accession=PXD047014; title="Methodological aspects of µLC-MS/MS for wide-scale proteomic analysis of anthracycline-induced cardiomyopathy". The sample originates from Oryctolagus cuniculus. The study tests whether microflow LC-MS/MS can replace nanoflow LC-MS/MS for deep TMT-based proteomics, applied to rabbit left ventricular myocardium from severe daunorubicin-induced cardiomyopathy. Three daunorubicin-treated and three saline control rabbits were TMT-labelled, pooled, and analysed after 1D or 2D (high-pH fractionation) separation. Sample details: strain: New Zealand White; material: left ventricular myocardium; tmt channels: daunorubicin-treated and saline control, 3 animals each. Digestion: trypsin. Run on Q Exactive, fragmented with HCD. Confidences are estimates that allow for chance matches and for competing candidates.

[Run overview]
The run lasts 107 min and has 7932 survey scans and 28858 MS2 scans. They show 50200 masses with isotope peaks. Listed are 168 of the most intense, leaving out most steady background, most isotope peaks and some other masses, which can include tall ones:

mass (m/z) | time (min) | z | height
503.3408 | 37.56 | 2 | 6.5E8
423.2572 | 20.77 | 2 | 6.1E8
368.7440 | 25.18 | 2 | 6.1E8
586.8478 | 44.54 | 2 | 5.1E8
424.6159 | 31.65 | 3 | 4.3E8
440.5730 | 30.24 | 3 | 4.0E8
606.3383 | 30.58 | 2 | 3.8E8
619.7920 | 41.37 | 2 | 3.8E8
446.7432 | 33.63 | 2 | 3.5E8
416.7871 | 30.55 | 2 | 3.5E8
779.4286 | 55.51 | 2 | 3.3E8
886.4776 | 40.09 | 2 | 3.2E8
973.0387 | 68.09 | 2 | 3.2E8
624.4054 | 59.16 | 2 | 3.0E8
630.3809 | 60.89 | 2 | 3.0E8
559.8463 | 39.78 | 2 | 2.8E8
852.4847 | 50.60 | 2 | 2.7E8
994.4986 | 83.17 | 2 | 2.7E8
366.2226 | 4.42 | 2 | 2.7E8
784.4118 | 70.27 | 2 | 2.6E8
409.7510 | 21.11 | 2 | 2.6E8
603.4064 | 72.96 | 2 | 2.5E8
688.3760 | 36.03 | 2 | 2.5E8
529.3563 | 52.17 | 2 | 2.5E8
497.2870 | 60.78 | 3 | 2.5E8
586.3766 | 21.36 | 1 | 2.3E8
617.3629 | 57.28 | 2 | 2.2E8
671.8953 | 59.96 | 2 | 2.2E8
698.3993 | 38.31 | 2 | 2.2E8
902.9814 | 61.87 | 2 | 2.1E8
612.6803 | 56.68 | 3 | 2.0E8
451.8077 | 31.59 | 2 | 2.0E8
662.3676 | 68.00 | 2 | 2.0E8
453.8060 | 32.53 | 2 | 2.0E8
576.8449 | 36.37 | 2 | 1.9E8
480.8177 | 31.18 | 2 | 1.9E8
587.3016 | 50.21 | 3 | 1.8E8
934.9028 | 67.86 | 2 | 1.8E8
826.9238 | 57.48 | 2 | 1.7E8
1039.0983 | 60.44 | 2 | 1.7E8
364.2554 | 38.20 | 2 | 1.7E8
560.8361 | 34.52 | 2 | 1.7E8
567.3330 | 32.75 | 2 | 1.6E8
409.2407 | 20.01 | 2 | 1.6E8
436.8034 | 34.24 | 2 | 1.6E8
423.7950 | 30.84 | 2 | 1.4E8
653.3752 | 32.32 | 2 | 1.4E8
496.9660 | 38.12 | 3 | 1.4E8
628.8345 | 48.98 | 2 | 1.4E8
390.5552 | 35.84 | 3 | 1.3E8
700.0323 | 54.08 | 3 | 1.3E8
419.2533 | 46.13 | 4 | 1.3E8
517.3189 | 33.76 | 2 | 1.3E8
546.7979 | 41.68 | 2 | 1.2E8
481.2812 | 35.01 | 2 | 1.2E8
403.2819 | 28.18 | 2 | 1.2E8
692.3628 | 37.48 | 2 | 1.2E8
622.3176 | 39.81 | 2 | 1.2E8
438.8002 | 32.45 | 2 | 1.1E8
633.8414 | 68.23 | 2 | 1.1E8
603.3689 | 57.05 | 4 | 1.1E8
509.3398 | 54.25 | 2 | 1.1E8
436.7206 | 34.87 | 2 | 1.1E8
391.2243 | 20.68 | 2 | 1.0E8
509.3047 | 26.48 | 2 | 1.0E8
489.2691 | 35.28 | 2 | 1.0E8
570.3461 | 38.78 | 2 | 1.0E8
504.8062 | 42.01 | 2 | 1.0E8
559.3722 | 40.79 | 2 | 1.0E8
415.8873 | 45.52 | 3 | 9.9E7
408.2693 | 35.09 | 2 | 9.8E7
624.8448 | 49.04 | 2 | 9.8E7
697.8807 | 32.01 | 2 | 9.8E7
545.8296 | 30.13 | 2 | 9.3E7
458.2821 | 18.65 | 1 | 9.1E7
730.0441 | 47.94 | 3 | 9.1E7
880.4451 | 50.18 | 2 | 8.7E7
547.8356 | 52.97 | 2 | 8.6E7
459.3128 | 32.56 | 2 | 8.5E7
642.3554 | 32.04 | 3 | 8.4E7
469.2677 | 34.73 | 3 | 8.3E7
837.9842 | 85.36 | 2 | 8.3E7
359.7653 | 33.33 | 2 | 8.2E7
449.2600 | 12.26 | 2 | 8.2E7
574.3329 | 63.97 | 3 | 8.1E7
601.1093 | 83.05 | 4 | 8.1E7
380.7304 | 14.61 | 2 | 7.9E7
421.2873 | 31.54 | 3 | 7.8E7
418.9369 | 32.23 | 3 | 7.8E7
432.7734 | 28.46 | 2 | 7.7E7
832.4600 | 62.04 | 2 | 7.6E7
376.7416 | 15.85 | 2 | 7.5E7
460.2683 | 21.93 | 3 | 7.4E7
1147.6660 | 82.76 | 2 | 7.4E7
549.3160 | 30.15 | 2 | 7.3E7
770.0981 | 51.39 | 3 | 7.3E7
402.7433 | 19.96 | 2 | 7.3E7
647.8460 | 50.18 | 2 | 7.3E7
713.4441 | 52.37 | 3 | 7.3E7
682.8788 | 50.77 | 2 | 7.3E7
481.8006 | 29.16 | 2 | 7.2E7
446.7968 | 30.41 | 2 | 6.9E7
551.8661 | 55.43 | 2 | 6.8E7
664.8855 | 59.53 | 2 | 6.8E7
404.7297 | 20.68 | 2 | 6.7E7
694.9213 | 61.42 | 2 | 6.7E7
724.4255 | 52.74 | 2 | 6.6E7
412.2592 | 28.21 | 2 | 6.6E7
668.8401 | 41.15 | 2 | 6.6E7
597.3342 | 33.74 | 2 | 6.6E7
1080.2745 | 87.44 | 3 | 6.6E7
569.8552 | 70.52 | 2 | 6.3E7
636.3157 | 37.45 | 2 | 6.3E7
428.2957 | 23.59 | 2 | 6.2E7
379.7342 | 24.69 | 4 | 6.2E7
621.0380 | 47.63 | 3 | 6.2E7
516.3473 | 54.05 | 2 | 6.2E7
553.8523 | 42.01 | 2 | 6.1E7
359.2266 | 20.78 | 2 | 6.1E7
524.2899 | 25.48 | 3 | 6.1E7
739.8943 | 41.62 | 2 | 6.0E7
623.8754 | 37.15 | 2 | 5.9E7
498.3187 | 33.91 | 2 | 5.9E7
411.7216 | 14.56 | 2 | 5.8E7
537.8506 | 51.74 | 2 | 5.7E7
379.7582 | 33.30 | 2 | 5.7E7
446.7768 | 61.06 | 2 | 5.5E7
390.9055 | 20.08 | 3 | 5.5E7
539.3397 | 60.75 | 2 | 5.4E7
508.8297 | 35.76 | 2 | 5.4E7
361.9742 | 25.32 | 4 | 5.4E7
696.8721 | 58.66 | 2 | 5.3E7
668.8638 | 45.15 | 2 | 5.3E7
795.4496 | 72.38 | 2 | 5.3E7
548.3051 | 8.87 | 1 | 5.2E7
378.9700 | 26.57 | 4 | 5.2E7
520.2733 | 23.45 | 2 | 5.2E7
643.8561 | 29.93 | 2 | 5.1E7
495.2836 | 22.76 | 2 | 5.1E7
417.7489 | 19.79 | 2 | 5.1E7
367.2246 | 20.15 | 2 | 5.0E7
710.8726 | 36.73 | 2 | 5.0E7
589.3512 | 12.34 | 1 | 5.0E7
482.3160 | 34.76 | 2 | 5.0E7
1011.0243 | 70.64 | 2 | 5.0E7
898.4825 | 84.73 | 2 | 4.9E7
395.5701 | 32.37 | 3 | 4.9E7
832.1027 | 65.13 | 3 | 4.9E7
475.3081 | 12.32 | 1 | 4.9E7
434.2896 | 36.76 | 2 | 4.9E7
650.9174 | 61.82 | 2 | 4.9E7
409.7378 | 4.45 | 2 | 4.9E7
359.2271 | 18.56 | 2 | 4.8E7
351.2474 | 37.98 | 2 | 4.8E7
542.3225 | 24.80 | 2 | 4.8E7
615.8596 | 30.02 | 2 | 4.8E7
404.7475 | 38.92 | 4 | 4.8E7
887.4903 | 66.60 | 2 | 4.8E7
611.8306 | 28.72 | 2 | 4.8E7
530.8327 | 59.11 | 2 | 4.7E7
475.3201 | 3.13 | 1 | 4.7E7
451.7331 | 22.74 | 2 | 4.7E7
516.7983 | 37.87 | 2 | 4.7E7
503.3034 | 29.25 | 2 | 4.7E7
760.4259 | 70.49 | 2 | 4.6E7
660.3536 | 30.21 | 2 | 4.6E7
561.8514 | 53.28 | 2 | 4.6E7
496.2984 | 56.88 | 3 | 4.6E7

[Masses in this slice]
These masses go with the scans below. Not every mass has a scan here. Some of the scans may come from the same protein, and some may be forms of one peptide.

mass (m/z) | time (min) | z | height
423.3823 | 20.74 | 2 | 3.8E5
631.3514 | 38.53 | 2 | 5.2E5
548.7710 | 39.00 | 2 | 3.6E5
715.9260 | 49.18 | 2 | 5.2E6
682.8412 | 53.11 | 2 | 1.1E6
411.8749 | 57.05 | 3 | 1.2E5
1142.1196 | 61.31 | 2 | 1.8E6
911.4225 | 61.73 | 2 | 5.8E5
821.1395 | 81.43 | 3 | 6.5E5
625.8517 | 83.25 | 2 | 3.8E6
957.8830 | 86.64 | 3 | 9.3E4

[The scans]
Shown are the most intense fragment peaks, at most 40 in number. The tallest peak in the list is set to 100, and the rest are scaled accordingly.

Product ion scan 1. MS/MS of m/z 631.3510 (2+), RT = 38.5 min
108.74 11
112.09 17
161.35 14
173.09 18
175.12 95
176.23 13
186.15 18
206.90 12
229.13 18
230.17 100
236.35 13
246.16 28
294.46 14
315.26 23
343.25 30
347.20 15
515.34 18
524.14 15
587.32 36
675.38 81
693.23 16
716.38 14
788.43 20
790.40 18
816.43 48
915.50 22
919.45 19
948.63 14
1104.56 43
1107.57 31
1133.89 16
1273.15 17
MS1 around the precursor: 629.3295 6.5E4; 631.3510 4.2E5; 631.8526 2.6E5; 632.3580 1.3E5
Proposed sequence: [TMT6plex]-LEDAGTVTAR
Estimated probability: 0.99
Protein: Obscurin-like protein 1 (OBSL1, G1TG06)
Fragment ions:
m/z 112.09: R-NH3 immonium
m/z 173.09: internal TA
m/z 175.12: y1
m/z 229.13: y2-NH3
m/z 230.17: whole tag
m/z 246.16: y2
m/z 315.26: a1
m/z 343.25: b1
m/z 347.20: y3
m/z 587.32: b3
m/z 675.38: y7
m/z 788.43: a6
m/z 790.40: y8
m/z 816.43: b6
m/z 915.50: b7
m/z 919.45: y9

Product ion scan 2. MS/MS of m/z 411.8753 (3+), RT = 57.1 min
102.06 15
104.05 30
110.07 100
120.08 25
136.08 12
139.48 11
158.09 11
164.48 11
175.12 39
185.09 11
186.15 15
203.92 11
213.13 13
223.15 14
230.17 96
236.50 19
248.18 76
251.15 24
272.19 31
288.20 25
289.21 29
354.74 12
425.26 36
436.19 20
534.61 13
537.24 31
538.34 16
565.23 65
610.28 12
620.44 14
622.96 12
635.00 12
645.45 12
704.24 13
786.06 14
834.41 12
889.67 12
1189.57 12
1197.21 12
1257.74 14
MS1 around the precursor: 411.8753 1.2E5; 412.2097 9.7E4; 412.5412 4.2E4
Proposed sequence: [TMT6plex]-C[Methylthio]GEMLHIR
Estimated probability: 0.99
Protein: Aquaporin-3 (AQP3, G1TEK4)
Fragment ions:
m/z 102.06: E immonium
m/z 104.05: M immonium
m/z 110.07: H immonium
m/z 158.09: y1-NH3
m/z 175.12: y1
m/z 213.13: y3²⁺
m/z 223.15: internal LH-CO
m/z 230.17: whole tag
m/z 251.15: internal LH
m/z 288.20: y2
m/z 425.26: y3
m/z 436.19: b2
m/z 537.24: a3
m/z 538.34: y4
m/z 565.23: b3

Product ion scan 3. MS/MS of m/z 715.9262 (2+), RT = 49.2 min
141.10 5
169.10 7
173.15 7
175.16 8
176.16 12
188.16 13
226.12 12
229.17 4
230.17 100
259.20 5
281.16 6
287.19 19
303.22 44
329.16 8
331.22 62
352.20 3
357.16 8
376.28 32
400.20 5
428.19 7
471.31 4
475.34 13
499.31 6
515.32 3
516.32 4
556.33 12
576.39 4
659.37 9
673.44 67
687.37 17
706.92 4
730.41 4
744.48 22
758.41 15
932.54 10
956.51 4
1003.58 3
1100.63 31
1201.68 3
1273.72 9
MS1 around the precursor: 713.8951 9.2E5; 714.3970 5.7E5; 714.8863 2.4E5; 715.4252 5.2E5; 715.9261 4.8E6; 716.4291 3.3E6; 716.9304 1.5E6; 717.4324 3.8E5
Proposed sequence: [TMT6plex]-TPAGMAPTVK[TMT6plex]
Estimated probability: 0.99
Protein: Mitochondrial antiviral-signaling protein (MAVS, U3KPC4)
Fragment ions:
m/z 141.10: internal PA-CO
m/z 169.10: internal PA
m/z 226.12: internal PAG
m/z 230.17: whole tag
m/z 303.22: a1
m/z 331.22: b1
m/z 357.16: internal PAGM
m/z 376.28: y1
m/z 428.19: internal PAGMA
m/z 471.31: a3
m/z 475.34: y2
m/z 499.31: b3
m/z 556.33: b4
m/z 576.39: y3
m/z 659.37: a5
m/z 673.44: y4
m/z 687.37: b5
m/z 706.92: p-H2O²⁺
m/z 730.41: a6
m/z 744.48: y5
m/z 758.41: b6
m/z 932.54: y7
m/z 956.51: b8
m/z 1003.58: y8
m/z 1100.63: y9

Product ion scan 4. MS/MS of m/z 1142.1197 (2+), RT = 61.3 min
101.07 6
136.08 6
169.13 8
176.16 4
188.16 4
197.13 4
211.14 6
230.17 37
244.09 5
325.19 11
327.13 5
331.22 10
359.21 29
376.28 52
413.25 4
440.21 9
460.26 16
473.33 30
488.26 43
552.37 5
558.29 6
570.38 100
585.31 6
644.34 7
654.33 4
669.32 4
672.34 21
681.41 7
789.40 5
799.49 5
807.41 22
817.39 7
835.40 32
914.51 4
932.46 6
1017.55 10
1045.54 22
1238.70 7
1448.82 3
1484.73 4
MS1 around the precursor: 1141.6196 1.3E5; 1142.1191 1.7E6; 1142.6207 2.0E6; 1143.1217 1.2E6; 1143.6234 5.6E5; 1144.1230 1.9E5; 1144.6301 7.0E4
Proposed sequence: [TMT6plex]-EEPSYPLPVQDTQPPK[TMT6plex]
Estimated probability: 0.99
Protein: Mitochondrial antiviral-signaling protein (MAVS, U3KPC4)
Fragment ions:
m/z 101.07: Q immonium
m/z 136.08: Y immonium
m/z 169.13: internal PV-CO
m/z 197.13: internal PV
m/z 211.14: internal PL
m/z 230.17: whole tag
m/z 244.09: internal QD
m/z 325.19: internal PVQ
m/z 331.22: a1
m/z 359.21: b1
m/z 376.28: y1
m/z 440.21: internal PVQD
m/z 460.26: a2
m/z 473.33: y2
m/z 488.26: b2
m/z 552.37: y3-H2O
m/z 558.29: internal PSYPL
m/z 570.38: y3
m/z 585.31: b3
m/z 644.34: a4
m/z 654.33: b4-H2O
m/z 669.32: internal PVQDTQ
m/z 672.34: b4
m/z 681.41: y4-NH3
m/z 799.49: y5
m/z 807.41: a5
m/z 817.39: b5-H2O
m/z 835.40: b5
m/z 914.51: y6
m/z 932.46: b6
m/z 1017.55: a7
m/z 1045.54: b7
m/z 1238.70: y9
m/z 1448.82: y11

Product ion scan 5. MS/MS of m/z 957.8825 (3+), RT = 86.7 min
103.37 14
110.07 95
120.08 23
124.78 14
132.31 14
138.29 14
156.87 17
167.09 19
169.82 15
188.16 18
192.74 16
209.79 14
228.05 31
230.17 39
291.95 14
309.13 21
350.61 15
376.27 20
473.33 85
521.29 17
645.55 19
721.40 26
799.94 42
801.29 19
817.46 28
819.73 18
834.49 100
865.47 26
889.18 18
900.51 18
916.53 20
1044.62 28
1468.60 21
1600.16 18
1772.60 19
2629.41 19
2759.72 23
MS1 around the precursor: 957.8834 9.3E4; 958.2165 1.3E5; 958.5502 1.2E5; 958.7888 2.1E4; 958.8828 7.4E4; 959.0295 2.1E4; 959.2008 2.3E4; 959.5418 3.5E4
Proposed sequence: [TMT6plex]-YQSLLPLFVGHNMLLVSQEPK[TMT6plex]
Estimated probability: 0.99
Protein: Large ribosomal subunit protein uL10m (MRPL10, G1SX89)
Fragment ions:
m/z 110.07: H immonium
m/z 120.08: F immonium
m/z 230.17: whole tag
m/z 309.13: internal GHN
m/z 376.27: y1
m/z 473.33: y2
m/z 521.29: b2
m/z 721.40: b4
m/z 799.94: b12²⁺
m/z 817.46: y5
m/z 834.49: b5
m/z 865.47: b13²⁺
m/z 916.53: y6
m/z 1044.62: b7

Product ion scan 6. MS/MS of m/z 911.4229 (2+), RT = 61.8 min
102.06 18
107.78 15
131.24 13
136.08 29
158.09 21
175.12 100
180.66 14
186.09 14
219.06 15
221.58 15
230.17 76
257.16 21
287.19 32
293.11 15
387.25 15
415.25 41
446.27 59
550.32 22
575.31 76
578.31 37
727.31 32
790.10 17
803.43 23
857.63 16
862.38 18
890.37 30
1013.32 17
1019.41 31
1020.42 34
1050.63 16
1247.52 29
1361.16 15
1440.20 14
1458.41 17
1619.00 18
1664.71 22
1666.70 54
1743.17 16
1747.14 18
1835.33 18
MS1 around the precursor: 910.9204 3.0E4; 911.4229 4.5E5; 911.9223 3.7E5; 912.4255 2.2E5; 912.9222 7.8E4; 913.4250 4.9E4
Proposed sequence: [TMT6plex]-GQYC[Methylthio]YELDETAVR
Estimated probability: 0.99
Protein: Vitronectin (VTN, P22458)
Fragment ions:
m/z 102.06: E immonium
m/z 136.08: Y immonium
m/z 158.09: y1-NH3
m/z 175.12: y1
m/z 230.17: whole tag
m/z 257.16: y2-NH3
m/z 287.19: b1
m/z 293.11: internal YE
m/z 387.25: a2
m/z 415.25: b2
m/z 446.27: y4
m/z 550.32: a3
m/z 575.31: y5
m/z 578.31: b3
m/z 727.31: b4
m/z 803.43: y7
m/z 862.38: a5
m/z 890.37: b5
m/z 1019.41: b6
m/z 1020.42: b6 M+1
m/z 1247.52: b8

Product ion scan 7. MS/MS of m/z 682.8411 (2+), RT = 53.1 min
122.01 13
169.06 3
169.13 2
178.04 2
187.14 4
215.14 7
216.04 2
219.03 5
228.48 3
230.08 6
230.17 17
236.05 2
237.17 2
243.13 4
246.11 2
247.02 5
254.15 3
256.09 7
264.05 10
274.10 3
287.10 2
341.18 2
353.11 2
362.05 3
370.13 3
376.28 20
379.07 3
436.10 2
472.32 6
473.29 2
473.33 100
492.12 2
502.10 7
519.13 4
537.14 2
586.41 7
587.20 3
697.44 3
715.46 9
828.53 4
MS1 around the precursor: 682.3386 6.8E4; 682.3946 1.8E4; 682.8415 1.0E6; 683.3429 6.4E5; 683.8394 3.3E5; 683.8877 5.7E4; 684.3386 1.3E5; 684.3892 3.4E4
Proposed sequence: C[Methylthio]NDGTIEIPK[TMT6plex]
Estimated probability: 0.99
Protein: Beta-2-glycoprotein 1 (CEP112, G1SJM1)
Fragment ions:
m/z 122.01: a1
m/z 187.14: internal TI-CO
m/z 215.14: internal TI
m/z 230.08: internal ND
m/z 230.17: whole tag
m/z 236.05: a2
m/z 243.13: internal IE
m/z 247.02: b2-NH3
m/z 256.09: internal DGT-H2O
m/z 264.05: b2
m/z 274.10: internal DGT
m/z 287.10: internal NDG
m/z 362.05: b3-NH3
m/z 376.28: y1
m/z 379.07: b3
m/z 436.10: b4
m/z 473.33: y2
m/z 519.13: b5-H2O
m/z 537.14: b5
m/z 586.41: y3
m/z 697.44: y4-H2O
m/z 715.46: y4
m/z 828.53: y5

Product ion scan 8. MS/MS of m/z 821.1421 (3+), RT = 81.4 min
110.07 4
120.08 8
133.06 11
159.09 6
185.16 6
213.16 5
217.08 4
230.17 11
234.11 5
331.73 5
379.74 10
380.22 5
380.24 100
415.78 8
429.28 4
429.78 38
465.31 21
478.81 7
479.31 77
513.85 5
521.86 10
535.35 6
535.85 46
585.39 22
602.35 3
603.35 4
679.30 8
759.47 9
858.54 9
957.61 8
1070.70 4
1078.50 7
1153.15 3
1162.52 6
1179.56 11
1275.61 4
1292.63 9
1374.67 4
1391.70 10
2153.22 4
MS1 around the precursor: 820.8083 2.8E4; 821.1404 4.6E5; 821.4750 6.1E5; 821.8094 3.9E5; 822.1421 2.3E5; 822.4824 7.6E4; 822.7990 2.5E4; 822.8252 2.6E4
Proposed sequence: [TMT6plex]-K[TMT6plex]GDVVIVLTGWRPGSGFTN
Estimated probability: 0.99
Protein: Pyruvate kinase PKM (PKM, P11974)
Fragment ions:
m/z 120.08: F immonium
m/z 133.06: y1
m/z 159.09: W immonium
m/z 185.16: internal VI-CO
m/z 213.16: internal VI
m/z 217.08: y2-NH3
m/z 230.17: whole tag
m/z 234.11: y2
m/z 380.24: b3²⁺
m/z 429.78: b4²⁺
m/z 479.31: b5²⁺
m/z 535.85: b6²⁺
m/z 585.39: b7²⁺
m/z 679.30: y7
m/z 759.47: b3
m/z 858.54: b4
m/z 957.61: b5
m/z 1070.70: b6
m/z 1078.50: y10
m/z 1162.52: y11-NH3
m/z 1179.56: y11
m/z 1275.61: y12-NH3
m/z 1292.63: y12
m/z 1374.67: y13-NH3
m/z 1391.70: y13

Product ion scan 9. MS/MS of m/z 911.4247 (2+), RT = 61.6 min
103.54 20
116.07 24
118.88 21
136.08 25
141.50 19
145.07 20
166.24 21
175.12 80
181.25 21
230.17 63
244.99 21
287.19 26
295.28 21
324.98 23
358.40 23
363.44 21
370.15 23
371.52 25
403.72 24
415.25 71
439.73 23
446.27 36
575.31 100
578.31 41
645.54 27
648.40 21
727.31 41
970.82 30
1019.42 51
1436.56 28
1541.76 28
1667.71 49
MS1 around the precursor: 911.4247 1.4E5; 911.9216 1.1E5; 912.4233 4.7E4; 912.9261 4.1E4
The same precursor as scan 6 and at about the same time. The peaks in common include that scan's b1, b2, b3, b4, b6, y1, y4 and y5.
Proposed sequence: [TMT6plex]-GQYC[Methylthio]YELDETAVR
Estimated probability: 0.99
Protein: Vitronectin (VTN, P22458)
Fragment ions:
m/z 136.08: Y immonium
m/z 175.12: y1
m/z 230.17: whole tag
m/z 287.19: b1
m/z 415.25: b2
m/z 446.27: y4
m/z 575.31: y5
m/z 578.31: b3
m/z 727.31: b4
m/z 1019.42: b6

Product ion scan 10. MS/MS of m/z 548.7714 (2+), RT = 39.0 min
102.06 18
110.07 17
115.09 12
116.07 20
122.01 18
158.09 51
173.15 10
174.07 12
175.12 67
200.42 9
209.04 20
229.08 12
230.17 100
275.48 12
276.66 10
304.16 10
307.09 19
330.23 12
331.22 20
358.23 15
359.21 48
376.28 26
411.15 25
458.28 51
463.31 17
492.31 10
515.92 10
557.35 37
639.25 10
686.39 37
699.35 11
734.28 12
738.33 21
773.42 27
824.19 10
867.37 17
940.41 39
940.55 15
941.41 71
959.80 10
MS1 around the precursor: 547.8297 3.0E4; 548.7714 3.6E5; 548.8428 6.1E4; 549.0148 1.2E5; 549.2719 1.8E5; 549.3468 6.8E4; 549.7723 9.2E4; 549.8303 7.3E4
Proposed sequence: [TMT6plex]-EVVESC[Methylthio]R
Estimated probability: 0.98
Protein: UDP-glucose 6-dehydrogenase (UGDH, A0A5F9CHQ8)
Fragment ions:
m/z 102.06: E immonium
m/z 158.09: y1-NH3
m/z 175.12: y1
m/z 230.17: whole tag
m/z 307.09: y2-NH3
m/z 331.22: a1
m/z 359.21: b1
m/z 411.15: y3
m/z 458.28: b2
m/z 557.35: b3
m/z 639.25: y5
m/z 686.39: b4
m/z 738.33: y6
m/z 773.42: b5

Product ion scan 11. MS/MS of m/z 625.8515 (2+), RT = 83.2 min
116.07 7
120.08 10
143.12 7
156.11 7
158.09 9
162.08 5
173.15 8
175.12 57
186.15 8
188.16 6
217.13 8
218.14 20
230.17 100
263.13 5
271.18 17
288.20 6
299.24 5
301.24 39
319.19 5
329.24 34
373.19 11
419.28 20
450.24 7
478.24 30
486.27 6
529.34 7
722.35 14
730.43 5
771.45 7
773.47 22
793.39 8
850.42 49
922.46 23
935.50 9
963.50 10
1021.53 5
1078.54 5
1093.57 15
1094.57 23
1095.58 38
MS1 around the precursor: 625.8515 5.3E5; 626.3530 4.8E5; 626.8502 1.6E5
Proposed sequence: [TMT6plex]-VC[Methylthio]PFAGIIR
Estimated probability: 0.99
Protein: Beta-2-glycoprotein 1 (CEP112, G1SJM1)
Fragment ions:
m/z 120.08: F immonium
m/z 158.09: y1-NH3
m/z 175.12: y1
m/z 230.17: whole tag
m/z 271.18: y2-NH3
m/z 288.20: y2
m/z 301.24: a1
m/z 329.24: b1
m/z 373.19: internal PFAG
m/z 450.24: a2
m/z 478.24: b2
m/z 486.27: internal PFAGI
m/z 529.34: y5
m/z 722.35: b4
m/z 773.47: y7
m/z 793.39: b5
m/z 850.42: b6
m/z 922.46: y8
m/z 935.50: a7
m/z 963.50: b7

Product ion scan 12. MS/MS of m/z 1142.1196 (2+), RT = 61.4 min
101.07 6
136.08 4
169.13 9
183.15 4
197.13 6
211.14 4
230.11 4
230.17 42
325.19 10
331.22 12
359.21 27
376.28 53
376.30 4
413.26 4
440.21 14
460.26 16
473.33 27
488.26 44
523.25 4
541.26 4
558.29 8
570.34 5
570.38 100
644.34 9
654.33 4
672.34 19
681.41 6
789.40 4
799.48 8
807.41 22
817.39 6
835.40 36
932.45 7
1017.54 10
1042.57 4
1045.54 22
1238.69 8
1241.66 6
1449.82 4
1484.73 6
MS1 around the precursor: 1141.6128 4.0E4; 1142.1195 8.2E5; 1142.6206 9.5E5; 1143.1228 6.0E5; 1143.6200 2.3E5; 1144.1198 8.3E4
Same precursor as scan 4 and at about the same time. The peaks in common include that scan's b5, b6, b7, y1, y2, y3, y5 and y9.
Proposed sequence: [TMT6plex]-EEPSYPLPVQDTQPPK[TMT6plex]
Estimated probability: 0.99
Protein: Mitochondrial antiviral-signaling protein (MAVS, U3KPC4)
Fragment ions:
m/z 101.07: Q immonium
m/z 136.08: Y immonium
m/z 169.13: internal PV-CO
m/z 183.15: internal PL-CO
m/z 197.13: internal PV
m/z 211.14: internal PL
m/z 230.11: internal TQ
m/z 230.17: whole tag
m/z 325.19: internal PVQ
m/z 331.22: a1
m/z 359.21: b1
m/z 376.28: y1
m/z 440.21: internal PVQD
m/z 460.26: a2
m/z 473.33: y2
m/z 488.26: b2
m/z 541.26: internal PVQDT
m/z 558.29: internal PSYPL
m/z 570.38: y3
m/z 644.34: a4
m/z 654.33: b4-H2O
m/z 672.34: b4
m/z 681.41: y4-NH3
m/z 799.48: y5
m/z 807.41: a5
m/z 817.39: b5-H2O
m/z 835.40: b5
m/z 932.45: b6
m/z 1017.54: a7
m/z 1042.57: y7
m/z 1045.54: b7
m/z 1238.69: y9
m/z 1241.66: b9
m/z 1484.73: b11

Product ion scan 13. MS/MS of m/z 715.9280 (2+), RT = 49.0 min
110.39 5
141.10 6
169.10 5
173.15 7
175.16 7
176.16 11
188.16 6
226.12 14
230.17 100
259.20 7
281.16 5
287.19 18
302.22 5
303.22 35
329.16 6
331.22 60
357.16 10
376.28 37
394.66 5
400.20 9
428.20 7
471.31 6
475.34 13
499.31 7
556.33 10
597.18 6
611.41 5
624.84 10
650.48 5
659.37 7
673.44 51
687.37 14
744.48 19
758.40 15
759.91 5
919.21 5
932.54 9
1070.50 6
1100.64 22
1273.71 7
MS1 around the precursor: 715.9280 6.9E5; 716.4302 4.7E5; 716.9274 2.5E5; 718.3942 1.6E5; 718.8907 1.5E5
The same precursor as scan 3 and at about the same time. Shared peaks include scan 3's b5, b6, y1, y2, y4, y5, y7 and y9.
Proposed sequence: [TMT6plex]-TPAGMAPTVK[TMT6plex]
Estimated probability: 0.99
Protein: Mitochondrial antiviral-signaling protein (MAVS, U3KPC4)
Fragment ions:
m/z 141.10: internal PA-CO
m/z 169.10: internal PA
m/z 226.12: internal PAG
m/z 230.17: whole tag
m/z 303.22: a1
m/z 331.22: b1
m/z 357.16: internal PAGM
m/z 376.28: y1
m/z 428.20: internal PAGMA
m/z 471.31: a3
m/z 475.34: y2
m/z 499.31: b3
m/z 556.33: b4
m/z 659.37: a5
m/z 673.44: y4
m/z 687.37: b5
m/z 744.48: y5
m/z 758.40: b6
m/z 932.54: y7
m/z 1100.64: y9

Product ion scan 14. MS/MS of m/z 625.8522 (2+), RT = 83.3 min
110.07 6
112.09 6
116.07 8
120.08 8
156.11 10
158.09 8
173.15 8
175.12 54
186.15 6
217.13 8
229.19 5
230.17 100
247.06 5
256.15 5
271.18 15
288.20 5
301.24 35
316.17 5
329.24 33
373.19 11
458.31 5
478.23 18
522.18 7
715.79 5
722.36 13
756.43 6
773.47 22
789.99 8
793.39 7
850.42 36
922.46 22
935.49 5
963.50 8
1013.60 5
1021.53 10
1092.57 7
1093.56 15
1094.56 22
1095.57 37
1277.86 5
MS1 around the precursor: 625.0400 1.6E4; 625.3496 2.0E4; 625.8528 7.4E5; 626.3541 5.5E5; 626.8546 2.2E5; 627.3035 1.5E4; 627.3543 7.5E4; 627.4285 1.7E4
Same precursor as scan 11 and at about the same time. Shared peaks include that scan's b4, b5, b6, b7, y1, y2, y7 and y8.
Proposed sequence: [TMT6plex]-VC[Methylthio]PFAGIIR
Estimated probability: 0.99
Protein: Beta-2-glycoprotein 1 (CEP112, G1SJM1)
Fragment ions:
m/z 112.09: R-NH3 immonium
m/z 120.08: F immonium
m/z 158.09: y1-NH3
m/z 175.12: y1
m/z 230.17: whole tag
m/z 247.06: internal C[Methylthio]P
m/z 271.18: y2-NH3
m/z 288.20: y2
m/z 301.24: a1
m/z 316.17: internal PFA
m/z 329.24: b1
m/z 373.19: internal PFAG
m/z 458.31: y4
m/z 478.23: b2
m/z 722.36: b4
m/z 756.43: y7-NH3
m/z 773.47: y7
m/z 793.39: b5
m/z 850.42: b6
m/z 922.46: y8
m/z 963.50: b7

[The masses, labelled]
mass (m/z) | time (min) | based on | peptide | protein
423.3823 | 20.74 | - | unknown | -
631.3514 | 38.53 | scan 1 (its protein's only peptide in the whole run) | [TMT6plex]-LEDAGTVTAR | OBSL1 (rests on one peptide)
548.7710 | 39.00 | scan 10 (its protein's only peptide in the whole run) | [TMT6plex]-EVVESC[Methylthio]R | UGDH (rests on one peptide)
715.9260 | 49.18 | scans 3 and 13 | [TMT6plex]-TPAGMAPTVK[TMT6plex] | MAVS
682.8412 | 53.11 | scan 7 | C[Methylthio]NDGTIEIPK[TMT6plex] | CEP112
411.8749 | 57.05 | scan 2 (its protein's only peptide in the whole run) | [TMT6plex]-C[Methylthio]GEMLHIR | AQP3 (rests on one peptide)
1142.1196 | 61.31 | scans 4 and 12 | [TMT6plex]-EEPSYPLPVQDTQPPK[TMT6plex] | MAVS
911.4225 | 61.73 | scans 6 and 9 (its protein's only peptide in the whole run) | [TMT6plex]-GQYC[Methylthio]YELDETAVR | VTN (rests on one peptide)
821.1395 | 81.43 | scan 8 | [TMT6plex]-K[TMT6plex]GDVVIVLTGWRPGSGFTN | PKM
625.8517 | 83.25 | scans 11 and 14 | [TMT6plex]-VC[Methylthio]PFAGIIR | CEP112
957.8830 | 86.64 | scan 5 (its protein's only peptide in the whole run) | [TMT6plex]-YQSLLPLFVGHNMLLVSQEPK[TMT6plex] | MRPL10 (rests on one peptide)

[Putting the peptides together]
- Scans 3, 4, 12 and 13: 2 peptides of Mitochondrial antiviral-signaling protein (MAVS, U3KPC4). These scans cover residues 139-154 and 378-387 of its 541 residues.
- Scans 7, 11 and 14: 2 peptides of Beta-2-glycoprotein 1 (CEP112, G1SJM1). These scans cover residues 83-91 and 315-324 of its 353 residues.